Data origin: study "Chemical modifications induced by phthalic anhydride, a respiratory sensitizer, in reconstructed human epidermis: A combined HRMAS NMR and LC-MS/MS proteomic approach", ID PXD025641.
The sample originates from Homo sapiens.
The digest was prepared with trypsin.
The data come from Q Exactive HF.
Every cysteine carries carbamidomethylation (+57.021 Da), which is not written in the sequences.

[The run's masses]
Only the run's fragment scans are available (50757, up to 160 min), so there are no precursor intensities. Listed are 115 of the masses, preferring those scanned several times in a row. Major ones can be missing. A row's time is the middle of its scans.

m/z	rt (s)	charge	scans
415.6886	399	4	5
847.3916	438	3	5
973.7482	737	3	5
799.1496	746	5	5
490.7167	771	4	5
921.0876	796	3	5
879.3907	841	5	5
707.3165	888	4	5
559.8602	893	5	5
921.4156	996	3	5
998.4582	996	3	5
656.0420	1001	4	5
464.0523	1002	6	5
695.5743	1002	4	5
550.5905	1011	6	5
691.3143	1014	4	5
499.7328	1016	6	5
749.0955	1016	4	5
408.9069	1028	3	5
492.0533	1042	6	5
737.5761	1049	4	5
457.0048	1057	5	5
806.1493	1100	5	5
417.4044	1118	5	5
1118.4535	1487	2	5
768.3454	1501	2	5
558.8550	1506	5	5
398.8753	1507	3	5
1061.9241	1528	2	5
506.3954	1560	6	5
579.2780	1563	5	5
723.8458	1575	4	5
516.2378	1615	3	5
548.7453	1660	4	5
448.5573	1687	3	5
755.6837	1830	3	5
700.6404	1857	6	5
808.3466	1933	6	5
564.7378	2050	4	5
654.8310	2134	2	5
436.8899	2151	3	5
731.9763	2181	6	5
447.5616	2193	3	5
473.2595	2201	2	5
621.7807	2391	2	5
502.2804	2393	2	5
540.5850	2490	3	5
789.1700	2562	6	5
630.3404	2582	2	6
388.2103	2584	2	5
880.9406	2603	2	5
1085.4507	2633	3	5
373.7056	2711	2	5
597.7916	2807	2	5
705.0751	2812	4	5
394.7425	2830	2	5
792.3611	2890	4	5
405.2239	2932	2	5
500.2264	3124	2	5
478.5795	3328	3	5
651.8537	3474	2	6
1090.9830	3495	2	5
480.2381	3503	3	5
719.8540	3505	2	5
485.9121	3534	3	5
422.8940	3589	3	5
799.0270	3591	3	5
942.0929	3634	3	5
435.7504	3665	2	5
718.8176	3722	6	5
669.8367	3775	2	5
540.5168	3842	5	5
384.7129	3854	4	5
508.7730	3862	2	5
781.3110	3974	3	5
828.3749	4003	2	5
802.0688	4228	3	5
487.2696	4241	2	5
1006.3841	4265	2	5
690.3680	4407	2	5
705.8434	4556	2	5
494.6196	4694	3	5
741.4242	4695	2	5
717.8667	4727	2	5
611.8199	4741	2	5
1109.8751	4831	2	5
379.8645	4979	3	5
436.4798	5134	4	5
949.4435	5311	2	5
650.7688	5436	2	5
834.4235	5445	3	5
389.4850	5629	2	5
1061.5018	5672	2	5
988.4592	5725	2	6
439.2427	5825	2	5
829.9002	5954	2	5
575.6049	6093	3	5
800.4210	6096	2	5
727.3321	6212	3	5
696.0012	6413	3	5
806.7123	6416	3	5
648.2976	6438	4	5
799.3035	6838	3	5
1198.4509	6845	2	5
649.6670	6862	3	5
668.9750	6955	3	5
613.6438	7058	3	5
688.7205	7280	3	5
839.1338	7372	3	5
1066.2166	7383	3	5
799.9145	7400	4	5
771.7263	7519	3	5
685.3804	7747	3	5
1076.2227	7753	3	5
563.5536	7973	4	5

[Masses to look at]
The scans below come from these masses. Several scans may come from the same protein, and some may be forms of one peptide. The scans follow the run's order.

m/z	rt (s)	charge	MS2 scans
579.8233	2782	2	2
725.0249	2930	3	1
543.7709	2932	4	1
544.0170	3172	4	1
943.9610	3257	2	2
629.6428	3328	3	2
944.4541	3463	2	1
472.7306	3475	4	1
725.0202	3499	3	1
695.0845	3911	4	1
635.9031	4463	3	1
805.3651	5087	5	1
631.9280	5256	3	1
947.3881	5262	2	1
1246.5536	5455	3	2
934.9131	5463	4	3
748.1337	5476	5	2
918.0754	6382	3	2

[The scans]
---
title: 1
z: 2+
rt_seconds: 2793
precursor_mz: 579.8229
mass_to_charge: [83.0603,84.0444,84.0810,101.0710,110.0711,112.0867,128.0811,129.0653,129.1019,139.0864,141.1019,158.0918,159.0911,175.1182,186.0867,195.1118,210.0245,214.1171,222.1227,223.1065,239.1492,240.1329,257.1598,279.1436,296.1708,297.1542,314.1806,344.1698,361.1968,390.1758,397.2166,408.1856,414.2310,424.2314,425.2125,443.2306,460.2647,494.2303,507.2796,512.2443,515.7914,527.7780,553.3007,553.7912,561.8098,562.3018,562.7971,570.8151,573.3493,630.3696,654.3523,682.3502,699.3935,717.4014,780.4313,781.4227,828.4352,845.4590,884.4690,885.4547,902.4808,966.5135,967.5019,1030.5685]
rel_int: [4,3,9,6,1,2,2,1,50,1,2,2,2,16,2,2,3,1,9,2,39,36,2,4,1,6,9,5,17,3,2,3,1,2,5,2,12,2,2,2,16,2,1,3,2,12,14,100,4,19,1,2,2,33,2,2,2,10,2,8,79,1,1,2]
Identified fragments: 84.0444 (Q-NH3 immonium), 84.0810 (K-NH3 immonium), 101.0710 (a1), 112.0867 (R-NH3 immonium), 158.0918 (y1-NH3), 159.0911 (W immonium), 175.1182 (y1), 186.0867 (int GQ), 239.1492 (b2-H2O), 240.1329 (b2-NH3), 257.1598 (b2), 296.1708 (b3-H2O), 297.1542 (b3-NH3), 314.1806 (b3), 344.1698 (y2-NH3), 361.1968 (y2), 414.2310 (y7-H2O(2+)), 424.2314 (b4-H2O), 425.2125 (b4-NH3), 443.2306 (y8-NH3(2+)), 460.2647 (y3), 507.2796 (y9-NH3(2+)), 512.2443 (b5-NH3), 515.7914 (y9(2+)), 570.8151 (parent-H2O(2+)), 573.3493 (y4), 630.3696 (y5), 682.3502 (b7-NH3), 699.3935 (y6-H2O), 717.4014 (y6), 780.4313 (b8-H2O), 781.4227 (b8-NH3), 828.4352 (y7-NH3), 845.4590 (y7), 884.4690 (y8-H2O), 885.4547 (y8-NH3), 902.4808 (y8), 966.5135 (b9-H2O), 967.5019 (b9-NH3), 1030.5685 (y9)
Peptide: QKGQSGLVWR (almost certain, 99%)
From: Filaggrin (FLG, P20930)

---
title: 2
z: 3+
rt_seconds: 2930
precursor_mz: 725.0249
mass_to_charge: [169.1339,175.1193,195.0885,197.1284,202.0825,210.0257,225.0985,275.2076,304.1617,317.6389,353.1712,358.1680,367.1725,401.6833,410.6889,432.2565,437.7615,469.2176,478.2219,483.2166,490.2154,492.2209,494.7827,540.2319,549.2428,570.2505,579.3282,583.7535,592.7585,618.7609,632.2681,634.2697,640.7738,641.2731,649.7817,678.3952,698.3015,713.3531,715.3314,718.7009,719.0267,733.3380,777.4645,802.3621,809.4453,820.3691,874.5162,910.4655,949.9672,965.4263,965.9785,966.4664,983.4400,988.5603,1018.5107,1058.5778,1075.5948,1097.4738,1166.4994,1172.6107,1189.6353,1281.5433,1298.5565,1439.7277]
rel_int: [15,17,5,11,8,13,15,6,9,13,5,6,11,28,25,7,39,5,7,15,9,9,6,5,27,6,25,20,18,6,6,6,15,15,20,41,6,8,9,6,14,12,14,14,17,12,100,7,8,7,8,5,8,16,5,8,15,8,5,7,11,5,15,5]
Identified fragments: 169.1339 (int PV-CO), 175.1193 (y1), 195.0885 (int HG), 197.1284 (int PV), 202.0825 (int NS), 225.0985 (b2), 304.1617 (y2), 317.6389 (b6(2+)), 358.1680 (b7-H2O(2+)), 367.1725 (b7(2+)), 401.6833 (b8-H2O(2+)), 410.6889 (b8(2+)), 432.2565 (y3), 437.7615 (y7(2+)), 483.2166 (b9-H2O(2+)), 490.2154 (b4), 492.2209 (b9(2+)), 494.7827 (y8(2+)), 540.2319 (b10-H2O(2+)), 549.2428 (b10(2+)), 579.3282 (y4), 583.7535 (b11-H2O(2+)), 592.7585 (b11(2+)), 634.2697 (b6), 640.7738 (b12-H2O(2+)), 641.2731 (b12-NH3(2+)), 649.7817 (b12(2+)), 678.3952 (y5), 698.3015 (b13(2+)), 715.3314 (b7-H2O), 733.3380 (b7), 777.4645 (y6), 802.3621 (b8-H2O), 820.3691 (b8), 874.5162 (y7), 910.4655 (y16(2+)), 965.4263 (b9-H2O), 965.9785 (y17-NH3(2+)), 983.4400 (b9), 988.5603 (y8), 1075.5948 (y9), 1097.4738 (b10), 1166.4994 (b11-H2O), 1172.6107 (y10-NH3), 1189.6353 (y10), 1298.5565 (b12), 1439.7277 (y12)
Peptide: HSQHGSVSYNSNPVVFKER with an M+1 precursor (almost certain, 99%)
From: Filaggrin (FLG, P20930)

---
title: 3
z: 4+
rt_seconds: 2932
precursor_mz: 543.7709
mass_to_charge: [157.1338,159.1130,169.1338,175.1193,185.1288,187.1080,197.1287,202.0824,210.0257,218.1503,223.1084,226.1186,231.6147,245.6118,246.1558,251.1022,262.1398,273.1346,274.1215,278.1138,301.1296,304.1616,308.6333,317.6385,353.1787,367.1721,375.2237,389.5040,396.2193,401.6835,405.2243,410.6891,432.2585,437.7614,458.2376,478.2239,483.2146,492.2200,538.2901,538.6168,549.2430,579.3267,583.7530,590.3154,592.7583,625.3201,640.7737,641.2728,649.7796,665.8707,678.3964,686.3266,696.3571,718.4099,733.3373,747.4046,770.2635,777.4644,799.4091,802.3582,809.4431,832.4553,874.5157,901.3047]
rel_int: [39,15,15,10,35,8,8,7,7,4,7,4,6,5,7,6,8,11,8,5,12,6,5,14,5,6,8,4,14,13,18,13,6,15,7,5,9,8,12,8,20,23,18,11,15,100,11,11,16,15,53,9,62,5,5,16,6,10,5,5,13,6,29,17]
Identified fragments: 175.1193 (y1), 245.6118 (b4(2+)), 274.1215 (b5(2+)), 304.1616 (y2), 308.6333 (b6-H2O(2+)), 317.6385 (b6(2+)), 367.1721 (b7(2+)), 401.6835 (b8-H2O(2+)), 410.6891 (b8(2+)), 432.2585 (y3), 437.7614 (y7(2+)), 483.2146 (b9-H2O(2+)), 492.2200 (b9(2+)), 549.2430 (b10(2+)), 579.3267 (y4), 583.7530 (b11-H2O(2+)), 592.7583 (b11(2+)), 640.7737 (b12-H2O(2+)), 641.2728 (b12-NH3(2+)), 649.7796 (b12(2+)), 678.3964 (y5), 733.3373 (b7), 777.4644 (y6), 802.3582 (b8-H2O), 874.5157 (y7)
Peptide: HSQHGSVSYNSNPVVFKER (almost certain, 99%)
From: Filaggrin (FLG, P20930)

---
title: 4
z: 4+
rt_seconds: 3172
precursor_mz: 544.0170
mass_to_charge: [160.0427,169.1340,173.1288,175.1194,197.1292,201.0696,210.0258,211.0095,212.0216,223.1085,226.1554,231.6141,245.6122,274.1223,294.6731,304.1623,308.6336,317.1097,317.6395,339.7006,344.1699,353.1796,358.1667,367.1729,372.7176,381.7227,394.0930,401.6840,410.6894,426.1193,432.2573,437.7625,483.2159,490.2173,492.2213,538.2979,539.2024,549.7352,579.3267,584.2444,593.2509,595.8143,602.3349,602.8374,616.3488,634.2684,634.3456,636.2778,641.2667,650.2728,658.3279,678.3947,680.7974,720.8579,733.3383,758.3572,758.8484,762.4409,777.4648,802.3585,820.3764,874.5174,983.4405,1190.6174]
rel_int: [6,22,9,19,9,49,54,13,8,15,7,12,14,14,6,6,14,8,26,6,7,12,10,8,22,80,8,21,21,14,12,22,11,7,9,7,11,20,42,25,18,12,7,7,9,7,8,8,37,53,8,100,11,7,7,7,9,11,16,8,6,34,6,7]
Relative to scan 3, the neutral mass is about 0.98 Da heavier. Shared peaks include scan 3's y1, y2, y3, y4, y5, y6, y7 and y7(2+). Moved by the same mass, divided by the ion's charge: that scan's b10(2+) to 549.7352, b11(2+) to 593.2509, b12(2+) to 650.2728.
Identified fragments: 169.1340 (int PV-CO), 175.1194 (y1), 197.1292 (int PV), 245.6122 (b4(2+)), 274.1223 (b5(2+)), 304.1623 (y2), 308.6336 (b6-H2O(2+)), 317.1097 (int N(deam)SN), 317.6395 (b6(2+)), 339.7006 (y5(2+)), 358.1667 (b7-H2O(2+)), 367.1729 (b7(2+)), 401.6840 (b8-H2O(2+)), 410.6894 (b8(2+)), 432.2573 (y3), 437.7625 (y7(2+)), 483.2159 (b9-H2O(2+)), 490.2173 (b4), 492.2213 (b9(2+)), 538.2979 (y9(2+)), 549.7352 (b10(2+)), 579.3267 (y4), 584.2444 (b11-H2O(2+)), 593.2509 (b11(2+)), 595.8143 (y10(2+)), 634.2684 (b6), 641.2667 (b12-H2O(2+)), 650.2728 (b12(2+)), 678.3947 (y5), 720.8579 (y12(2+)), 733.3383 (b7), 777.4648 (y6), 802.3585 (b8-H2O), 820.3764 (b8), 874.5174 (y7), 983.4405 (b9), 1190.6174 (y10)
Peptide: HSQHGSVSYN(deam)SNPVVFKER (almost certain, 99%)
From: Filaggrin (FLG, P20930)

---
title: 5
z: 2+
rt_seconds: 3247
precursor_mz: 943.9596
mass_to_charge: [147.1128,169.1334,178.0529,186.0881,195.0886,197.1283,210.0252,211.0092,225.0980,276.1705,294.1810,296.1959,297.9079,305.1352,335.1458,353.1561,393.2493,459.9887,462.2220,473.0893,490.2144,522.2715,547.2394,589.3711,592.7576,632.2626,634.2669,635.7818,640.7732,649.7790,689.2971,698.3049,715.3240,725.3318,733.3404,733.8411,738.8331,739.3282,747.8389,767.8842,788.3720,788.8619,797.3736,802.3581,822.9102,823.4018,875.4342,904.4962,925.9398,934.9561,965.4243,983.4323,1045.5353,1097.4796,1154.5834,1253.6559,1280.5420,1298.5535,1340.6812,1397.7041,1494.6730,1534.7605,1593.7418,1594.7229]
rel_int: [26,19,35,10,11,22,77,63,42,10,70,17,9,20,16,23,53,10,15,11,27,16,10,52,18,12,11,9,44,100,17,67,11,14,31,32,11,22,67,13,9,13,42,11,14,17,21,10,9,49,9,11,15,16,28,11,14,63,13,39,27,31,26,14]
Against scan 3, the neutral mass is about 285.15 Da lighter. Shared peaks include scan 3's b7, b11(2+) and b12(2+). Moved by the same mass: that scan's y3 to 147.1128 (y1 here), y4 to 294.1810 (y2 here), y5 to 393.2493 (y3 here), y7 to 589.3711 (y5 here).
Identified fragments: 147.1128 (y1), 169.1334 (int PV-CO), 195.0886 (int HG), 197.1283 (int PV), 225.0980 (b2), 276.1705 (y2-H2O), 294.1810 (y2), 296.1959 (int PVV), 335.1458 (b3-H2O), 353.1561 (b3), 393.2493 (y3), 462.2220 (a4), 490.2144 (b4), 547.2394 (b5), 589.3711 (y5), 592.7576 (b11(2+)), 634.2669 (b6), 640.7732 (b12-H2O(2+)), 649.7790 (b12(2+)), 689.2971 (b13-H2O(2+)), 698.3049 (b13(2+)), 715.3240 (b7-H2O), 733.3404 (b7), 738.8331 (b14-H2O(2+)), 739.3282 (b14-NH3(2+)), 747.8389 (b14(2+)), 767.8842 (y14(2+)), 788.3720 (b15-H2O(2+)), 788.8619 (b15-NH3(2+)), 797.3736 (b15(2+)), 802.3581 (b8-H2O), 822.9102 (y15-H2O(2+)), 823.4018 (y15-NH3(2+)), 875.4342 (y16(2+)), 904.4962 (y8), 934.9561 (parent-H2O(2+)), 965.4243 (b9-H2O), 983.4323 (b9), 1097.4796 (b10), 1154.5834 (y10), 1253.6559 (y11), 1280.5420 (b12-H2O), 1298.5535 (b12), 1340.6812 (y12), 1397.7041 (y13), 1494.6730 (b14), 1534.7605 (y14), 1593.7418 (b15)
Peptide: HSQHGSVSYNSNPVVFK (almost certain, 99%)
From: Filaggrin (FLG, P20930)

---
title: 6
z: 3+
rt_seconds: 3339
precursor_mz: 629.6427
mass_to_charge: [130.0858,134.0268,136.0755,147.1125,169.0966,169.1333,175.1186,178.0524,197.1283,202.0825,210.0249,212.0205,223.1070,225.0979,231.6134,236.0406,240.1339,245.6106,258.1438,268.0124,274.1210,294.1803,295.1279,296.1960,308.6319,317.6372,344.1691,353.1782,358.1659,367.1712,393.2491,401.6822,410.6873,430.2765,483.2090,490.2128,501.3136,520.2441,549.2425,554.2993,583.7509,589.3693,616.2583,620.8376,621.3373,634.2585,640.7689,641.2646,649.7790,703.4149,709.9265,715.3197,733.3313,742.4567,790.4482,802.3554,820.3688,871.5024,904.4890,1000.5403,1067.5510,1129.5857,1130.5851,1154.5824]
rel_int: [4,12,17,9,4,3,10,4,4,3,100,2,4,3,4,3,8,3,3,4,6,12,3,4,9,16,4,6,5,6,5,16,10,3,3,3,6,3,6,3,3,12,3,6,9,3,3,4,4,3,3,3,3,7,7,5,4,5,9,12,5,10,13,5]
The same neutral mass as scan 5, at another charge, but 2 min later. Recurring here: scan 5's b7, b12(2+), y1, y2, y3, y5, y8 and y10.
Identified fragments: 130.0858 (y1-NH3), 136.0755 (Y immonium), 147.1125 (y1), 197.1283 (y3(2+)), 202.0825 (int NS), 225.0979 (b2), 245.6106 (b4(2+)), 274.1210 (b5(2+)), 294.1803 (y2), 296.1960 (int PVV), 308.6319 (b6-H2O(2+)), 317.6372 (b6(2+)), 358.1659 (b7-H2O(2+)), 367.1712 (b7(2+)), 393.2491 (y3), 401.6822 (b8-H2O(2+)), 410.6873 (b8(2+)), 483.2090 (b9-H2O(2+)), 490.2128 (b4), 549.2425 (b10(2+)), 583.7509 (b11-H2O(2+)), 589.3693 (y5), 616.2583 (b6-H2O), 640.7689 (b12-H2O(2+)), 641.2646 (b12-NH3(2+)), 649.7790 (b12(2+)), 703.4149 (y6), 715.3197 (b7-H2O), 733.3313 (b7), 790.4482 (y7), 802.3554 (b8-H2O), 820.3688 (b8), 904.4890 (y8), 1067.5510 (y9), 1154.5824 (y10)
Peptide: HSQHGSVSYNSNPVVFK (almost certain, 99%)
From: Filaggrin (FLG, P20930)
Probably co-isolated: KEEELQAALAR, charge 2, m/z 629.34; its peaks: 175.1186 (y1), 258.1438 (b2), 430.2765 (y4), 501.3136 (y5), 742.4567 (y7), 871.5024 (y8), 1000.5403 (y9), 1129.5857 (y10)

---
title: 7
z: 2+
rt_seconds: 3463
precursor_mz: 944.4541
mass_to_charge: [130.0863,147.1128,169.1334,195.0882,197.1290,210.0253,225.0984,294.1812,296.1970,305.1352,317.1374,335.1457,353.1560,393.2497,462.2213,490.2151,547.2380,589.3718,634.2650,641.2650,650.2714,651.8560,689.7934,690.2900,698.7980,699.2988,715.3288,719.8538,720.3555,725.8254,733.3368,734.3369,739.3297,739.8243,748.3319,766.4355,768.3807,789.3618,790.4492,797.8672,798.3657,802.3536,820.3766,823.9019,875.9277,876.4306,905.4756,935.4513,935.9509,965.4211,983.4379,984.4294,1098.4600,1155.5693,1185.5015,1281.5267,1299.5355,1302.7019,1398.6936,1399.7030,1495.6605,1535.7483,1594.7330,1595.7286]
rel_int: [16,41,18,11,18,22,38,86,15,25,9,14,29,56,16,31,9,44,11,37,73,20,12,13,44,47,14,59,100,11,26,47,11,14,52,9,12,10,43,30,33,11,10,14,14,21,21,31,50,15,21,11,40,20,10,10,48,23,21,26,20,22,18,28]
Relative to scan 6, this peptide measures about 0.99 Da heavier. Shared peaks include that scan's b4, b7, b8, y1, y2, y3, y5 and y7. Shifted by that mass, divided by the ion's charge: that scan's b12(2+) to 650.2714, y8 to 905.4756, y10 to 1155.5693.
Identified fragments: 130.0863 (y1-NH3), 147.1128 (y1), 169.1334 (int PV-CO), 195.0882 (int HG), 197.1290 (int PV), 225.0984 (b2), 294.1812 (y2), 296.1970 (int PVV), 335.1457 (b3-H2O), 353.1560 (b3), 393.2497 (y3), 462.2213 (a4), 490.2151 (b4), 547.2380 (b5), 589.3718 (y5), 634.2650 (b6), 641.2650 (b12-H2O(2+)), 650.2714 (b12(2+)), 689.7934 (b13-H2O(2+)), 690.2900 (b13-NH3(2+)), 698.7980 (b13(2+)), 699.2988 (b13(2+) isotope), 715.3288 (b7-H2O), 733.3368 (b7), 739.3297 (b14-H2O(2+)), 739.8243 (b14-NH3(2+)), 748.3319 (b14(2+)), 768.3807 (y14(2+)), 789.3618 (b15-NH3(2+)), 790.4492 (y7), 797.8672 (b15(2+)), 798.3657 (b15(2+) isotope), 802.3536 (b8-H2O), 820.3766 (b8), 823.9019 (y15-NH3(2+)), 875.9277 (y16(2+)), 876.4306 (y16(2+) isotope), 905.4756 (y8), 935.4513 (parent-H2O(2+)), 935.9509 (parent-H2O(2+) isotope), 965.4211 (b9-H2O), 983.4379 (b9), 1098.4600 (b10), 1155.5693 (y10), 1185.5015 (b11), 1281.5267 (b12-H2O), 1299.5355 (b12), 1398.6936 (y13), 1399.7030 (y13 isotope), 1495.6605 (b14), 1535.7483 (y14), 1594.7330 (b15), 1595.7286 (b15 isotope)
Peptide: HSQHGSVSYN(deam)SNPVVFK (almost certain, 99%)
From: Filaggrin (FLG, P20930)

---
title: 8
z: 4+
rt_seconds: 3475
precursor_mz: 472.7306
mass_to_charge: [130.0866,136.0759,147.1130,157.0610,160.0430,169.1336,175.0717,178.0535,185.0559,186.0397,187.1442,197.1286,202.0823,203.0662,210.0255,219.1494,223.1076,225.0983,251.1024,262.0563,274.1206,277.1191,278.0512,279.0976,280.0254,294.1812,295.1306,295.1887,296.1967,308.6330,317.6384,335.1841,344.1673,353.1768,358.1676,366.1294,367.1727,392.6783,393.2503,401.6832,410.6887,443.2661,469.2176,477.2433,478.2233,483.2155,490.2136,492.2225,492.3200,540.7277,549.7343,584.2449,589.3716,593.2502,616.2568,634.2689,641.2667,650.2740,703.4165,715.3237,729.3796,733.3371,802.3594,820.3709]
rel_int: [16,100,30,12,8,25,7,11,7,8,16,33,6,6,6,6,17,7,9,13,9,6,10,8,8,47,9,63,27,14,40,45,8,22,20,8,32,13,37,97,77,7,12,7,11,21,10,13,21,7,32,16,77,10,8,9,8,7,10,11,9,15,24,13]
The same neutral mass as scan 7, at another charge and at about the same time. Shared peaks include scan 7's b6, b7, b8, b12(2+), y1, y2, y3 and y5.
Identified fragments: 130.0866 (y1-NH3), 136.0759 (Y immonium), 147.1130 (y1), 175.0717 (int N(deam)S-CO), 185.0559 (int N(deam)S-H2O), 197.1286 (y3(2+)), 202.0823 (int SN), 203.0662 (int N(deam)S), 223.1076 (int SY-CO), 225.0983 (b2), 251.1024 (int SY), 274.1206 (b5(2+)), 279.0976 (int YN(deam)), 294.1812 (y2), 295.1887 (y5(2+)), 296.1967 (int PVV), 308.6330 (b6-H2O(2+)), 317.6384 (b6(2+)), 358.1676 (b7-H2O(2+)), 366.1294 (int SYN(deam)), 367.1727 (b7(2+)), 393.2503 (y3), 401.6832 (b8-H2O(2+)), 410.6887 (b8(2+)), 443.2661 (int PVVF), 483.2155 (b9-H2O(2+)), 490.2136 (b4), 492.2225 (b9(2+)), 492.3200 (y4), 540.7277 (b10-H2O(2+)), 549.7343 (b10(2+)), 584.2449 (b11-H2O(2+)), 589.3716 (y5), 593.2502 (b11(2+)), 616.2568 (b6-H2O), 634.2689 (b6), 641.2667 (b12-H2O(2+)), 650.2740 (b12(2+)), 703.4165 (y6), 715.3237 (b7-H2O), 733.3371 (b7), 802.3594 (b8-H2O), 820.3709 (b8)
Peptide: HSQHGSVSYN(deam)SNPVVFK (almost certain, 98%)
From: Filaggrin (FLG, P20930)

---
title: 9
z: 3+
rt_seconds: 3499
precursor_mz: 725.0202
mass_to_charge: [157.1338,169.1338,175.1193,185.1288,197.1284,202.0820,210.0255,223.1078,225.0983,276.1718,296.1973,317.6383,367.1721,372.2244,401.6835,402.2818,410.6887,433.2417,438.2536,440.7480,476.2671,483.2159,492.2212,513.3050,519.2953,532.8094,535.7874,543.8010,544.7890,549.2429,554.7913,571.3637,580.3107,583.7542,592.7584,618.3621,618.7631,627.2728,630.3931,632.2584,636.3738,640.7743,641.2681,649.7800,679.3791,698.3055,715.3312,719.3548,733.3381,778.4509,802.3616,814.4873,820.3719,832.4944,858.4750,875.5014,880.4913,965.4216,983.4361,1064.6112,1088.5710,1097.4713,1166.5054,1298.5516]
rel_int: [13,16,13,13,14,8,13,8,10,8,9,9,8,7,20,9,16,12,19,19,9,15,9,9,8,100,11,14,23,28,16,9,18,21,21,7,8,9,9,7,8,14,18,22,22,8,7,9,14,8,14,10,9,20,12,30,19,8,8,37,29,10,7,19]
Identified fragments: 169.1338 (int PV-CO), 197.1284 (int PV), 202.0820 (int NS), 225.0983 (b2), 276.1718 (int FK), 296.1973 (int PVV), 317.6383 (b6(2+)), 367.1721 (b7(2+)), 401.6835 (b8-H2O(2+)), 410.6887 (b8(2+)), 433.2417 (y3), 438.2536 (y7(2+)), 483.2159 (b9-H2O(2+)), 492.2212 (b9(2+)), 549.2429 (b10(2+)), 571.3637 (int PVVFK), 580.3107 (y4), 583.7542 (b11-H2O(2+)), 592.7584 (b11(2+)), 640.7743 (b12-H2O(2+)), 641.2681 (b12-NH3(2+)), 649.7800 (b12(2+)), 679.3791 (y5), 698.3055 (b13(2+)), 715.3312 (b7-H2O), 733.3381 (b7), 778.4509 (y6), 802.3616 (b8-H2O), 820.3719 (b8), 858.4750 (y7-NH3), 875.5014 (y7), 965.4216 (b9-H2O), 983.4361 (b9), 1097.4713 (b10), 1166.5054 (b11-H2O), 1298.5516 (b12)
Peptide: HSQHGSVSYNSNPVVFKER(cit) (about even, 45%)
From: Filaggrin (FLG, P20930), if the peptide is right

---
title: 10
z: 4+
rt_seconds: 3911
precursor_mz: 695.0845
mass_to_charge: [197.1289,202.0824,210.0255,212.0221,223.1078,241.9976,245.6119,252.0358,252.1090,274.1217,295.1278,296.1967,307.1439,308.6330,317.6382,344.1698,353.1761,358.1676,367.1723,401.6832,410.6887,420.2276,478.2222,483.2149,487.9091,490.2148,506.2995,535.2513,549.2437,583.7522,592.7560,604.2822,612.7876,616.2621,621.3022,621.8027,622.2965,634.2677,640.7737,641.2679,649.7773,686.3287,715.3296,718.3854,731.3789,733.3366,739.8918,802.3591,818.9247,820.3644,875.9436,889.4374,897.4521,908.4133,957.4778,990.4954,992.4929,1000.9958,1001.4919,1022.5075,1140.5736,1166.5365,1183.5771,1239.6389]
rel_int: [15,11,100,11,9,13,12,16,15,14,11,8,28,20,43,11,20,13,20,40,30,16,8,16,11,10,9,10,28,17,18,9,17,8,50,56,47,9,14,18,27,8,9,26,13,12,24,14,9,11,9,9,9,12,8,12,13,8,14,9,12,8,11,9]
Identified fragments: 197.1289 (int PV), 202.0824 (int NS), 245.6119 (b4(2+)), 274.1217 (b5(2+)), 296.1967 (int PVV), 307.1439 (y2), 308.6330 (b6-H2O(2+)), 317.6382 (b6(2+)), 358.1676 (b7-H2O(2+)), 367.1723 (b7(2+)), 401.6832 (b8-H2O(2+)), 410.6887 (b8(2+)), 420.2276 (y3), 483.2149 (b9-H2O(2+)), 490.2148 (b4), 535.2513 (y4), 549.2437 (b10(2+)), 583.7522 (b11-H2O(2+)), 592.7560 (b11(2+)), 604.2822 (y5-H2O), 616.2621 (b6-H2O), 634.2677 (b6), 641.2679 (b12-H2O(2+)), 715.3296 (b7-H2O), 733.3366 (b7), 802.3591 (b8-H2O), 820.3644 (b8), 897.4521 (y15(2+))
Peptide: HSQHGSVSYNSN(deam)PVVFKERSDICK with an M+1 precursor (more likely than not, 70%) / HSQHGSVSYNSNPVVFKERSDICK with an M+2 precursor (less likely, 20%)
From: Filaggrin (FLG, P20930)

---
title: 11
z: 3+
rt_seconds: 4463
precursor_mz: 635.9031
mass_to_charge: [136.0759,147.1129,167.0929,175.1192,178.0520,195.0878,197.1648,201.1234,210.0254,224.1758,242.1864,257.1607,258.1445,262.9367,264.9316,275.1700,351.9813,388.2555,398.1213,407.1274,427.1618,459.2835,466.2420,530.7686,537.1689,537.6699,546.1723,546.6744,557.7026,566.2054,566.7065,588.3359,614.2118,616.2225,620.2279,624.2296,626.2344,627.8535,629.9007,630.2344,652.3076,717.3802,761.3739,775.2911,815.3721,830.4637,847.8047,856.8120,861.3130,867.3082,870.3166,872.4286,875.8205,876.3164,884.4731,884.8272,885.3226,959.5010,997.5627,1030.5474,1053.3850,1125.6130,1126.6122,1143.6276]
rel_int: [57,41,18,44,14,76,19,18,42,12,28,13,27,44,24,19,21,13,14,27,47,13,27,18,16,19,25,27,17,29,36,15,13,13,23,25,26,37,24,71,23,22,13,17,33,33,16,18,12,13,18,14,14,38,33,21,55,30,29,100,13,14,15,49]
Identified fragments: 136.0759 (Y immonium), 167.0929 (a2), 175.1192 (y1), 195.0878 (b2), 398.1213 (b8-H2O(2+)), 407.1274 (b8(2+)), 466.2420 (y4), 537.1689 (b10-H2O(2+)), 537.6699 (b10-H2O(2+) isotope), 546.1723 (b10(2+)), 546.6744 (b10(2+) isotope), 629.9007 (parent-H2O(3+)), 630.2344 (parent-NH3(3+)), 652.3076 (y6), 815.3721 (y7), 847.8047 (y15-NH3(2+)), 875.8205 (y16-H2O(2+)), 876.3164 (y16-NH3(2+)), 884.8272 (y16(2+))
Peptide: HGSYGSADYDYGESGFR, carrying a calcium ion in place of two protons (+37.947 Da) at an undetermined site (about even, 40%)
From: Filaggrin (FLG, P20930), if the peptide is right

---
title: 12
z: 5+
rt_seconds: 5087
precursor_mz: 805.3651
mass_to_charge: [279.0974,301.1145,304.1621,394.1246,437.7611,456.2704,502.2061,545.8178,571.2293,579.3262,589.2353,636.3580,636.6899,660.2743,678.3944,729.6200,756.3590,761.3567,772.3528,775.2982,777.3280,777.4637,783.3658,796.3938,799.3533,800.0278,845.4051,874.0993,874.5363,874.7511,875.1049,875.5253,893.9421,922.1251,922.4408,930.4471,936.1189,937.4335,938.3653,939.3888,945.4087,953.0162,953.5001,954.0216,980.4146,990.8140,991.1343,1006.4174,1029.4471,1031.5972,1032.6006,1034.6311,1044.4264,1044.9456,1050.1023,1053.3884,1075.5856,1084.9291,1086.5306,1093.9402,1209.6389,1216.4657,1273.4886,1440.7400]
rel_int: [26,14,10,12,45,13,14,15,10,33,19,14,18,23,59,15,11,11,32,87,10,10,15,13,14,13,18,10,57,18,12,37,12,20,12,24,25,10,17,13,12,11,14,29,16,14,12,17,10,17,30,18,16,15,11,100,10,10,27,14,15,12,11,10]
Identified fragments: 304.1621 (y2), 394.1246 (int DYD), 437.7611 (y7(2+)), 502.2061 (b5), 571.2293 (b6-H2O), 579.3262 (y4), 589.2353 (b6), 660.2743 (b7), 678.3944 (y5), 775.2982 (b8), 777.4637 (y6), 938.3653 (b9), 1053.3884 (b10), 1075.5856 (y9), 1086.5306 (y19(2+)), 1216.4657 (b11), 1273.4886 (b12)
Peptide: HGSYGSADYDYGESGFRHSQHGSVSYNSNPVVFKER with an M+2 precursor (highly likely, 85%)
From: Filaggrin (FLG, P20930)

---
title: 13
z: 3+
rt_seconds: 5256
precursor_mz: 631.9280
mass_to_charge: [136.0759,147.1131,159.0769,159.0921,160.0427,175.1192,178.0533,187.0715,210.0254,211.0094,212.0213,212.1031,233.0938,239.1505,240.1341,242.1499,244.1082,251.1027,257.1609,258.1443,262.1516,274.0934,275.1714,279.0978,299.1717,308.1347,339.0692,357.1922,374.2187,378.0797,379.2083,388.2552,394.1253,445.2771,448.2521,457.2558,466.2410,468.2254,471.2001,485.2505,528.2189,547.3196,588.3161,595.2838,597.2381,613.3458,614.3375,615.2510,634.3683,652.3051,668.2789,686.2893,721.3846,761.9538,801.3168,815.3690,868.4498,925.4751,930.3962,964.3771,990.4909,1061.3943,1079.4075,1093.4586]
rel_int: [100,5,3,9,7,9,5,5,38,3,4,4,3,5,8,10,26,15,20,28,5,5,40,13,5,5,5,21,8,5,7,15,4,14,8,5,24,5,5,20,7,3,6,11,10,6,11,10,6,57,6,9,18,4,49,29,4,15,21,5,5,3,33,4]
Identified fragments: 136.0759 (Y immonium), 159.0769 (int SA), 175.1192 (y1), 187.0715 (int AD), 233.0938 (int SY-H2O), 251.1027 (int SY), 279.0978 (int DY), 308.1347 (b3), 379.2083 (y3), 394.1253 (int DYD), 466.2410 (y4), 471.2001 (b4), 528.2189 (b5), 595.2838 (y5), 597.2381 (b6-H2O), 615.2510 (b6), 652.3051 (y6), 668.2789 (b7-H2O), 686.2893 (b7), 801.3168 (b8), 815.3690 (y7), 930.3962 (y8), 964.3771 (b9), 1061.3943 (b10-H2O), 1079.4075 (b10), 1093.4586 (y9)
Peptide: (+26)-HGSYGSADYDYGESGFR (more likely than not, 75%)
From: Filaggrin (FLG, P20930), if the peptide is right

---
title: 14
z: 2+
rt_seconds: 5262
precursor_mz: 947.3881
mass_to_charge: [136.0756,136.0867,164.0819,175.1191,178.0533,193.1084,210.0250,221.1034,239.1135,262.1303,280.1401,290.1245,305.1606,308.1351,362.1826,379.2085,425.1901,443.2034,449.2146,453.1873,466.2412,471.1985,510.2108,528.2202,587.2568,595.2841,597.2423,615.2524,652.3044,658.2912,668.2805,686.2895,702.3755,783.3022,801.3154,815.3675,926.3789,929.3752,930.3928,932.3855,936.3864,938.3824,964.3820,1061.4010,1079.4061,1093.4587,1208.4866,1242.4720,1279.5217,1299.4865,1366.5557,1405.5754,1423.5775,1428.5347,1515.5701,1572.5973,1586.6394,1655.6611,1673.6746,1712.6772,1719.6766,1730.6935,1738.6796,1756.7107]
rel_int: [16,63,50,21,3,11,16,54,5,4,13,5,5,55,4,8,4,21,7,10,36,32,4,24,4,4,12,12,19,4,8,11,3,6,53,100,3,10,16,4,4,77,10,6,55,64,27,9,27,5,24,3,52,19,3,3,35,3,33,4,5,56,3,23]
Identified fragments: 136.0756 (Y immonium), 136.0867 (a1), 164.0819 (b1), 175.1191 (y1), 193.1084 (a2), 221.1034 (b2), 280.1401 (a3), 290.1245 (b3-H2O), 305.1606 (y2-NH3), 308.1351 (b3), 362.1826 (y3-NH3), 379.2085 (y3), 443.2034 (a4), 449.2146 (y4-NH3), 453.1873 (b4-H2O), 466.2412 (y4), 471.1985 (b4), 510.2108 (b5-H2O), 528.2202 (b5), 587.2568 (a6), 595.2841 (y5), 597.2423 (b6-H2O), 615.2524 (b6), 652.3044 (y6), 658.2912 (a7), 668.2805 (b7-H2O), 686.2895 (b7), 783.3022 (b8-H2O), 801.3154 (b8), 815.3675 (y7), 930.3928 (y8), 936.3864 (a9), 938.3824 (parent-H2O(2+)), 964.3820 (b9), 1061.4010 (b10-H2O), 1079.4061 (b10), 1093.4587 (y9), 1208.4866 (y10), 1242.4720 (b11), 1279.5217 (y11), 1299.4865 (b12), 1366.5557 (y12), 1405.5754 (y13-H2O), 1423.5775 (y13), 1428.5347 (b13), 1515.5701 (b14), 1572.5973 (b15), 1586.6394 (y14), 1655.6611 (y15-H2O), 1673.6746 (y15), 1712.6772 (y16-H2O), 1730.6935 (y16)
Peptide: (+26)-HGSYGSADYDYGESGFR (highly likely, 85%)
From: Filaggrin (FLG, P20930)

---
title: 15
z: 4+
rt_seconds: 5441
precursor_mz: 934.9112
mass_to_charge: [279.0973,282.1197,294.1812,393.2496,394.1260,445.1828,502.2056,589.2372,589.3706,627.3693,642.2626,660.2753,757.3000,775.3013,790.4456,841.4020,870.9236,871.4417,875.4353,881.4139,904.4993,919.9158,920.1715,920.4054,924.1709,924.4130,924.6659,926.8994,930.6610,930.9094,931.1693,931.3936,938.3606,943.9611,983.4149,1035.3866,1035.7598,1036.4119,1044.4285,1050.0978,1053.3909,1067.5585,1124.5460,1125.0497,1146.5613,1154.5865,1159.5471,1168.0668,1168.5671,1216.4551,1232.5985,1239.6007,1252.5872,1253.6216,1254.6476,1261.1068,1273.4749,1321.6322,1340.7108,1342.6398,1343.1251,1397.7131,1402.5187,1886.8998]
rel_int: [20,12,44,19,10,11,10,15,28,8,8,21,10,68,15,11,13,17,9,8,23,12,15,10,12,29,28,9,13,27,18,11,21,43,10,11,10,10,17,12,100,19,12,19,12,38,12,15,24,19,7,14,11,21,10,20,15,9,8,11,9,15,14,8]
Against scan 7, this peptide measures about 1848.72 Da heavier. The peaks in common include scan 7's y2, y3, y5 and y7.
Identified fragments: 279.0973 (int DY), 282.1197 (b3), 294.1812 (y2), 393.2496 (y3), 394.1260 (int DYD), 445.1828 (b4), 502.2056 (b5), 589.2372 (b6), 589.3706 (y5), 642.2626 (b7-H2O), 660.2753 (b7), 775.3013 (b8), 790.4456 (y7), 875.4353 (y16(2+)), 930.6610 (parent-NH3(4+)), 930.9094 (parent-NH3(4+) isotope), 938.3606 (b9), 943.9611 (y17(2+)), 1035.3866 (b10-H2O), 1050.0978 (b29(3+)), 1053.3909 (b10), 1067.5585 (y9), 1124.5460 (y20(2+)), 1125.0497 (y20(2+) isotope), 1154.5865 (y10), 1159.5471 (y21-NH3(2+)), 1168.0668 (y21(2+)), 1168.5671 (y21(2+) isotope), 1216.4551 (b11), 1252.5872 (y23-NH3(2+)), 1261.1068 (y23(2+)), 1273.4749 (b12), 1342.6398 (y24(2+)), 1397.7131 (y13), 1402.5187 (b13), 1886.8998 (y17)
Peptide: HGSYGSADYDYGESGFR(cit)HSQHGSVSYNSNPVVFK (highly likely, 90%)
From: Filaggrin (FLG, P20930)

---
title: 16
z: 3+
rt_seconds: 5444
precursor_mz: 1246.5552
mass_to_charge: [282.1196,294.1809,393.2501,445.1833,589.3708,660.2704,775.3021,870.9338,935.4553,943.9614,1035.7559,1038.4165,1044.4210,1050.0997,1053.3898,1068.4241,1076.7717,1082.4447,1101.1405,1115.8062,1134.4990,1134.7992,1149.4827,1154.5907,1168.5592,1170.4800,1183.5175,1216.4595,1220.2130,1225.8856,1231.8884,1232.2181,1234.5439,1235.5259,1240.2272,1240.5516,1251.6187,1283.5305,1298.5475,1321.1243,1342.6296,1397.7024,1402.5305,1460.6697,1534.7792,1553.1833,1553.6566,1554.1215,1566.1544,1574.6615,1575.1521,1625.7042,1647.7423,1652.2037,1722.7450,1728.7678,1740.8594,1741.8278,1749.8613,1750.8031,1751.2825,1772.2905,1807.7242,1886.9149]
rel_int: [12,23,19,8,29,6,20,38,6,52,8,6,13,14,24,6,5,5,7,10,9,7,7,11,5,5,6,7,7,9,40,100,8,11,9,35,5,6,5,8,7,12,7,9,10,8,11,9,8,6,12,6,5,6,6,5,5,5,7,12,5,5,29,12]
Identified fragments: 282.1196 (b3), 294.1809 (y2), 393.2501 (y3), 445.1833 (b4), 589.3708 (y5), 660.2704 (b7), 775.3021 (b8), 935.4553 (y17-NH3(2+)), 943.9614 (y17(2+)), 1053.3898 (b10), 1154.5907 (y10), 1216.4595 (b11), 1397.7024 (y13), 1402.5305 (b13), 1534.7792 (y14), 1749.8613 (y16), 1886.9149 (y17)
Peptide: HGSYGSADYDYGESGFRHSQHGSVSYNSNPVVFK with an M+2 precursor (more likely than not, 75%) / HGSYGSADYDYGESGFRHSQ(deam)HGSVSYNSNPVVFK with an M+1 precursor (less likely, 15%)
From: Filaggrin (FLG, P20930)

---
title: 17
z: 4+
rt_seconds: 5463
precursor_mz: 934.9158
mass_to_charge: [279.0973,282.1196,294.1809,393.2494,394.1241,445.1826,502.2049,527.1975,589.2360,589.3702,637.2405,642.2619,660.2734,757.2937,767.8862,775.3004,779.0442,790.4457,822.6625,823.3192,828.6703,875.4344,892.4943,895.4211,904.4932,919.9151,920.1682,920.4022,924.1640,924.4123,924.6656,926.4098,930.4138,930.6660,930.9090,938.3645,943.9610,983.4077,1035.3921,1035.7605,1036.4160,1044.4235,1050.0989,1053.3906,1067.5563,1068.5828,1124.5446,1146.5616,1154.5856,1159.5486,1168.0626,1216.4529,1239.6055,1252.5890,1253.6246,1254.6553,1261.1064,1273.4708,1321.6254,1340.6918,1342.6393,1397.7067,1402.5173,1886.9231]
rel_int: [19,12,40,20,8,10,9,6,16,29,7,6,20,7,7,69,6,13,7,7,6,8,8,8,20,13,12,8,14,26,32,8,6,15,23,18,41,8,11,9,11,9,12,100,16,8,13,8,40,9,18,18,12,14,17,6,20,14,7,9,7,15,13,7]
Same precursor as scan 15 and at about the same time. Shared peaks include that scan's y13, y16(2+), y17, y17(2+), y20(2+), y21(2+), y23(2+) and y24(2+).
Identified fragments: 279.0973 (int DY), 282.1196 (b3), 294.1809 (y2), 393.2494 (y3), 394.1241 (int DYD), 445.1826 (b4), 502.2049 (b5), 527.1975 (b10(2+)), 589.2360 (b6), 589.3702 (y5), 637.2405 (b12(2+)), 642.2619 (b7-H2O), 660.2734 (b7), 757.2937 (b8-H2O), 767.8862 (y14(2+)), 775.3004 (b8), 779.0442 (y21(3+)), 790.4457 (y7), 828.6703 (b23(3+)), 875.4344 (y16(2+)), 895.4211 (y24(3+)), 904.4932 (y8), 930.4138 (parent-H2O(4+)), 930.6660 (parent-H2O(4+) isotope), 930.9090 (parent-H2O(4+) 2nd isotope), 938.3645 (b9), 943.9610 (y17(2+)), 1050.0989 (b29(3+)), 1053.3906 (b10), 1067.5563 (y9), 1124.5446 (y20(2+)), 1154.5856 (y10), 1159.5486 (y21-NH3(2+)), 1168.0626 (y21(2+)), 1216.4529 (b11), 1252.5890 (y23-NH3(2+)), 1261.1064 (y23(2+)), 1273.4708 (b12), 1340.6918 (y12), 1342.6393 (y24(2+)), 1397.7067 (y13), 1402.5173 (b13), 1886.9231 (y17)
Peptide: HGSYGSADYDYGESGFR(cit)HSQHGSVSYNSNPVVFK (highly likely, 90%)
From: Filaggrin (FLG, P20930)

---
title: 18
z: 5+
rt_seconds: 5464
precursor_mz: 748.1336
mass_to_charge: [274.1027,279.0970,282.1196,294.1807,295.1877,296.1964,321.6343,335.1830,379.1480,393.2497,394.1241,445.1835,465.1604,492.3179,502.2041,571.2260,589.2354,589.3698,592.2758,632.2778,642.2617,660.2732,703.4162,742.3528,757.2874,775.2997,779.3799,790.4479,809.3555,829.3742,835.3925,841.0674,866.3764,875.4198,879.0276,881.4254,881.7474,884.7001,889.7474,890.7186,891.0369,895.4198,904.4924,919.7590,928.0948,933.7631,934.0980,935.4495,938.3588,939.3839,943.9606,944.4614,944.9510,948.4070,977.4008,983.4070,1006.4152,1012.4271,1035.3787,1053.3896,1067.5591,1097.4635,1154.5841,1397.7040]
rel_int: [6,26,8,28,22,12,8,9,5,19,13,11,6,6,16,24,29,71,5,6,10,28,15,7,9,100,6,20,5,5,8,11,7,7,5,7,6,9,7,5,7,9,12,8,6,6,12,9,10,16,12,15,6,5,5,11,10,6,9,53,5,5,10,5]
The same neutral mass as scan 17, at another charge and at about the same time. Recurring here: scan 17's y5, y7, y8, y9, y10, y13, y17(2+) and y24(3+).
Identified fragments: 274.1027 (int SAD), 279.0970 (int DY), 282.1196 (b3), 294.1807 (y2), 295.1877 (y5(2+)), 296.1964 (int PVV), 321.6343 (b7-H2O(2+)), 379.1480 (b8-H2O(2+)), 393.2497 (y3), 394.1241 (int DYD), 445.1835 (b4), 465.1604 (int ADYD), 492.3179 (y4), 502.2041 (b5), 571.2260 (b6-H2O), 589.2354 (b6), 589.3698 (y5), 632.2778 (a7), 642.2617 (b7-H2O), 660.2732 (b7), 703.4162 (y6), 757.2874 (b8-H2O), 775.2997 (b8), 790.4479 (y7), 841.0674 (y23(3+)), 895.4198 (y24(3+)), 904.4924 (y8), 933.7631 (y25(3+)), 934.0980 (y25(3+) isotope), 935.4495 (y17-NH3(2+)), 938.3588 (b9), 943.9606 (y17(2+)), 944.4614 (y17(2+) isotope), 1035.3787 (b10-H2O), 1053.3896 (b10), 1067.5591 (y9), 1154.5841 (y10), 1397.7040 (y13)
Peptide: HGSYGSADYDYGESGFR(cit)HSQHGSVSYNSNPVVFK (more likely than not, 80%) / HGSYGSADYDYGESGFRHSQHGSVSYNSNPVVFK with an M+1 precursor (less likely, 10%)
From: Filaggrin (FLG, P20930)

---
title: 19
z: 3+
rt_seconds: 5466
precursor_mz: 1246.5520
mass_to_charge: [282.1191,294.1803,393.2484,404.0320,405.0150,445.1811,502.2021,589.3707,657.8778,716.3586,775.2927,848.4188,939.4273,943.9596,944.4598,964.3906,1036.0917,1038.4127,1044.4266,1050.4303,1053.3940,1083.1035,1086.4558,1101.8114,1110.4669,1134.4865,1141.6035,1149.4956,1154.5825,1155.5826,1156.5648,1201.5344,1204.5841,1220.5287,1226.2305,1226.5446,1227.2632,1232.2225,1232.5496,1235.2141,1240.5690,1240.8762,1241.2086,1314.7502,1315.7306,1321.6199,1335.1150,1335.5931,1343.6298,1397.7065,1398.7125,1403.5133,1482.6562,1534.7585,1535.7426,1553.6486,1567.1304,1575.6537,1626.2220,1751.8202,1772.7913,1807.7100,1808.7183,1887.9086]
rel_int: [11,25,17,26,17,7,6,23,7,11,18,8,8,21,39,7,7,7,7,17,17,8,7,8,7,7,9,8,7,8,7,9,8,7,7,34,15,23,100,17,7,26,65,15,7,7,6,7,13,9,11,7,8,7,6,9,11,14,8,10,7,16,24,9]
Identified fragments: 282.1191 (b3), 294.1803 (y2), 393.2484 (y3), 445.1811 (b4), 502.2021 (b5), 589.3707 (y5), 775.2927 (b8), 943.9596 (y17(2+)), 944.4598 (y17(2+) isotope), 1053.3940 (b10), 1154.5825 (y10), 1155.5826 (y10 isotope), 1397.7065 (y13), 1398.7125 (y13 isotope), 1534.7585 (y14)
Peptide: HGSYGSADYDYGESGFRHSQHGSVSYNSNPVVFK with an M+2 precursor (more likely than not, 70%) / HGSYGSADYDYGESGFRHSQ(deam)HGSVSYNSNPVVFK with an M+1 precursor (less likely, 15%)
From: Filaggrin (FLG, P20930)

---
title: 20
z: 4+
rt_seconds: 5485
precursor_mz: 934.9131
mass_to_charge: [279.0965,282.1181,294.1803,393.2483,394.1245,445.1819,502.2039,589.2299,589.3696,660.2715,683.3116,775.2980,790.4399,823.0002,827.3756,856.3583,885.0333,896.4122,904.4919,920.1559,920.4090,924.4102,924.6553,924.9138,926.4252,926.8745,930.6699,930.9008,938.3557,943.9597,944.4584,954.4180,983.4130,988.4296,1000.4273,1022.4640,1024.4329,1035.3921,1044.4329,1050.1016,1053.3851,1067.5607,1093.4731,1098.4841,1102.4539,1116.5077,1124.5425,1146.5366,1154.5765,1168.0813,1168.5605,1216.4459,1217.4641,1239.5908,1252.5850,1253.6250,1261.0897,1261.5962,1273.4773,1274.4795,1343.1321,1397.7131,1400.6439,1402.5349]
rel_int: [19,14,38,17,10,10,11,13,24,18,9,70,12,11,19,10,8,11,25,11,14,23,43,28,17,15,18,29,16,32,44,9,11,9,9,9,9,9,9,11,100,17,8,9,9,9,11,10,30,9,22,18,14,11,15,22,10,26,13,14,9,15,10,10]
Same precursor as scan 15. Shared peaks include scan 15's y7, y9, y10, y13, y17(2+), y20(2+), y21(2+) and y23(2+).
Identified fragments: 279.0965 (int DY), 282.1181 (b3), 294.1803 (y2), 393.2483 (y3), 394.1245 (int DYD), 445.1819 (b4), 502.2039 (b5), 589.2299 (b6), 589.3696 (y5), 660.2715 (b7), 775.2980 (b8), 790.4399 (y7), 904.4919 (y8), 930.6699 (parent-NH3(4+)), 938.3557 (b9), 943.9597 (y17(2+)), 944.4584 (y17(2+) isotope), 1035.3921 (b10-H2O), 1050.1016 (b29(3+)), 1053.3851 (b10), 1067.5607 (y9), 1124.5425 (y20(2+)), 1154.5765 (y10), 1168.0813 (y21(2+)), 1216.4459 (b11), 1252.5850 (y23-NH3(2+)), 1261.0897 (y23(2+)), 1261.5962 (y23(2+) isotope), 1273.4773 (b12), 1274.4795 (b12 isotope), 1397.7131 (y13), 1402.5349 (b13)
Peptide: HGSYGSADYDYGESGFR(cit)HSQHGSVSYNSNPVVFK (highly likely, 95%)
From: Filaggrin (FLG, P20930)

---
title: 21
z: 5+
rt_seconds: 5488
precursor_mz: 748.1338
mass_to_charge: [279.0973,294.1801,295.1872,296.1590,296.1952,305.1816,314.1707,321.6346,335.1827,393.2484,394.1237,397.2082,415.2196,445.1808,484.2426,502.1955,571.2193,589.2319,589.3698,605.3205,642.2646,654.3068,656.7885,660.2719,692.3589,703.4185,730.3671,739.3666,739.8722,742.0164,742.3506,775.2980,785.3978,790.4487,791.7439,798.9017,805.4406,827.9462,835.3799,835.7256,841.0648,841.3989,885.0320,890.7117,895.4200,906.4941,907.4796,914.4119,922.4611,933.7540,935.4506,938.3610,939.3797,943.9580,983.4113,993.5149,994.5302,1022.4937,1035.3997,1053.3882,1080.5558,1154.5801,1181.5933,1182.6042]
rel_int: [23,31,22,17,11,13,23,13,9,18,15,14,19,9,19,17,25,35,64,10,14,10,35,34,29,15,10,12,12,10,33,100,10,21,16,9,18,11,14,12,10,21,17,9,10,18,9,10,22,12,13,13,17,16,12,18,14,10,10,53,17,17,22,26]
The same neutral mass as scan 17, at another charge and at about the same time. The peaks in common include scan 17's b10, y2, y3, y5, y7, y10, y17(2+) and y24(3+).
Identified fragments: 279.0973 (int DY), 294.1801 (y2), 295.1872 (y5(2+)), 296.1952 (int PVV), 321.6346 (b7-H2O(2+)), 393.2484 (y3), 394.1237 (int DYD), 445.1808 (b4), 571.2193 (b6-H2O), 589.2319 (b6), 589.3698 (y5), 642.2646 (b7-H2O), 660.2719 (b7), 703.4185 (y6), 775.2980 (b8), 790.4487 (y7), 841.0648 (y23(3+)), 841.3989 (y23(3+) isotope), 895.4200 (y24(3+)), 933.7540 (y25(3+)), 935.4506 (y17-NH3(2+)), 938.3610 (b9), 943.9580 (y17(2+)), 1022.4937 (y18(2+)), 1053.3882 (b10), 1154.5801 (y10)
Peptide: HGSYGSADYDYGESGFR(cit)HSQHGSVSYNSNPVVFK (more likely than not, 80%) / HGSYGSADYDYGESGFRHSQHGSVSYNSNPVVFK with an M+1 precursor (less likely, 5%)
From: Filaggrin (FLG, P20930)

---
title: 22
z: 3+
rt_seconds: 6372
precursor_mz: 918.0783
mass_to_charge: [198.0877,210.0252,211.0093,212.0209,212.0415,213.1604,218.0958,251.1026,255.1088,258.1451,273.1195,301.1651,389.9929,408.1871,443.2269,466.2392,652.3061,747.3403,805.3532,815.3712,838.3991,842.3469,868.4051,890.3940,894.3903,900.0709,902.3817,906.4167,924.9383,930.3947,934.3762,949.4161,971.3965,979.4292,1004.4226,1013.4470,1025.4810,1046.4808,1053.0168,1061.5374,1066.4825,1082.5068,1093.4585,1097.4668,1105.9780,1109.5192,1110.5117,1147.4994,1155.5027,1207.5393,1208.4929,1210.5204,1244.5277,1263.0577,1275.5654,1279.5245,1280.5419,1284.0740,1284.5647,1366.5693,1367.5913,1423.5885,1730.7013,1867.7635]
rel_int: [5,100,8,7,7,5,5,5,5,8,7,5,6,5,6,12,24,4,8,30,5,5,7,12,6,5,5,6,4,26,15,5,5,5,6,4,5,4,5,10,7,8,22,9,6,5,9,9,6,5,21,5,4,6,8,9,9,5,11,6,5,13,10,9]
Against scan 14, the neutral mass is about 858.45 Da heavier. Shared peaks include that scan's y7, y8, y9, y10, y11, y12, y13 and y16.
Identified fragments: 213.1604 (int LV), 251.1026 (int SY), 255.1088 (b3-H2O), 258.1451 (int SGL), 273.1195 (b3), 408.1871 (y7(2+)), 443.2269 (b5), 466.2392 (y4), 652.3061 (y6), 815.3712 (y7), 930.3947 (y8), 934.3762 (y17(2+)), 1004.4226 (y18-NH3(2+)), 1061.5374 (b10-H2O), 1093.4585 (y9), 1097.4668 (y19-NH3(2+)), 1105.9780 (y19(2+)), 1155.5027 (y20(2+)), 1208.4929 (y10), 1275.5654 (y23-NH3(2+)), 1279.5245 (y11), 1280.5419 (b24-H2O(2+)), 1284.0740 (y23(2+)), 1284.5647 (y23(2+) isotope), 1366.5693 (y12), 1423.5885 (y13), 1730.7013 (y16), 1867.7635 (y17)
Peptide: GQSGLVWR(cit)HGSYGSADYDYGESGFR (highly likely, 90%)
From: Filaggrin (FLG, P20930)

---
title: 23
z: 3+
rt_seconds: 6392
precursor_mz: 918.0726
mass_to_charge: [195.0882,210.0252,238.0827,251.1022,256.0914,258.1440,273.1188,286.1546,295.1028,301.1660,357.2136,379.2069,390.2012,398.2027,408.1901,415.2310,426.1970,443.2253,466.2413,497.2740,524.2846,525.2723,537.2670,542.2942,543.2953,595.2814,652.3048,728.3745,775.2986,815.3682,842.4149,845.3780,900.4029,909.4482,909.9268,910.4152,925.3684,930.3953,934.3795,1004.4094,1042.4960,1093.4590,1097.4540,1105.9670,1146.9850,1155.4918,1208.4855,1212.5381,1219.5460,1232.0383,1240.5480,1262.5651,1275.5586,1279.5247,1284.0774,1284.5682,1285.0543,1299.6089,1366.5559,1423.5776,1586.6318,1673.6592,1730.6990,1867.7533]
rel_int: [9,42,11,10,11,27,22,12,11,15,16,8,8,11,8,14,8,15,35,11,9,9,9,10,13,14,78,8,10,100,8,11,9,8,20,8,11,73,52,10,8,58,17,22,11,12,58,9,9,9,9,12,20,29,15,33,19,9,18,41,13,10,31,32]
The same precursor as scan 22 and at about the same time. The peaks in common include that scan's y11, y12, y13, y16, y17, y17(2+), y19(2+) and y20(2+).
Identified fragments: 195.0882 (int HG), 251.1022 (int SY), 256.0914 (b3-NH3), 258.1440 (int SGL), 273.1188 (b3), 286.1546 (int VW), 357.2136 (int SGLV), 379.2069 (y3), 408.1901 (y7(2+)), 415.2310 (a5), 426.1970 (b5-NH3), 443.2253 (b5), 466.2413 (y4), 524.2846 (b6-H2O), 525.2723 (b6-NH3), 542.2942 (b6), 595.2814 (y5), 652.3048 (y6), 728.3745 (b7), 815.3682 (y7), 925.3684 (y17-H2O(2+)), 930.3953 (y8), 934.3795 (y17(2+)), 1004.4094 (y18-NH3(2+)), 1093.4590 (y9), 1097.4540 (y19-NH3(2+)), 1105.9670 (y19(2+)), 1146.9850 (y20-NH3(2+)), 1155.4918 (y20(2+)), 1208.4855 (y10), 1232.0383 (y22-NH3(2+)), 1240.5480 (y22(2+)), 1275.5586 (y23-NH3(2+)), 1279.5247 (y11), 1366.5559 (y12), 1423.5776 (y13), 1586.6318 (y14), 1673.6592 (y15), 1730.6990 (y16), 1867.7533 (y17)
Peptide: GQSGLVWR(cit)HGSYGSADYDYGESGFR (highly likely, 90%)
From: Filaggrin (FLG, P20930)

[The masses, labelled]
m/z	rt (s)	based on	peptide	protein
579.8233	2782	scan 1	QKGQSGLVWR	FLG
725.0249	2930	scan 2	HSQHGSVSYNSNPVVFKER with an M+1 precursor	FLG
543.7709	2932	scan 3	HSQHGSVSYNSNPVVFKER	FLG
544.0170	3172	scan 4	HSQHGSVSYN(deam)SNPVVFKER	FLG
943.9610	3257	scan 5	HSQHGSVSYNSNPVVFK	FLG
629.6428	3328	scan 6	HSQHGSVSYNSNPVVFK	FLG
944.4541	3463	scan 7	HSQHGSVSYN(deam)SNPVVFK	FLG
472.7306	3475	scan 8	HSQHGSVSYN(deam)SNPVVFK	FLG
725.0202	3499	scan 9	HSQHGSVSYNSNPVVFKER(cit) (only a guess)	FLG, if the peptide is right
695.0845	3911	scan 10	HSQHGSVSYNSN(deam)PVVFKERSDICK with an M+1 precursor (uncertain)	FLG
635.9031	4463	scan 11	HGSYGSADYDYGESGFR + a calcium ion in place of two protons (+37.947 Da) (site open) (only a guess)	FLG, if the peptide is right
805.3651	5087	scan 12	HGSYGSADYDYGESGFRHSQHGSVSYNSNPVVFKER with an M+2 precursor	FLG
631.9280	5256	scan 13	(+26)-HGSYGSADYDYGESGFR (uncertain)	FLG, if the peptide is right
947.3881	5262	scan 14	(+26)-HGSYGSADYDYGESGFR	FLG
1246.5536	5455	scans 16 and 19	HGSYGSADYDYGESGFRHSQHGSVSYNSNPVVFK with an M+2 precursor (uncertain)	FLG
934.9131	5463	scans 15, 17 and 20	HGSYGSADYDYGESGFR(cit)HSQHGSVSYNSNPVVFK	FLG
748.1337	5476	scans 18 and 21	HGSYGSADYDYGESGFR(cit)HSQHGSVSYNSNPVVFK (uncertain)	FLG
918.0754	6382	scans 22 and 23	GQSGLVWR(cit)HGSYGSADYDYGESGFR	FLG

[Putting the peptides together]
- Scans 1, 2, 3, 4, 5, 6, 7, 8, 10, 12, 14, 15, 16, 17, 18, 19, 20, 21, 22 and 23: 8 peptides of Filaggrin (FLG, P20930). These scans cover residues 3966-4016 of its 4061 residues. Scans 9, 11 and 13 may belong here too.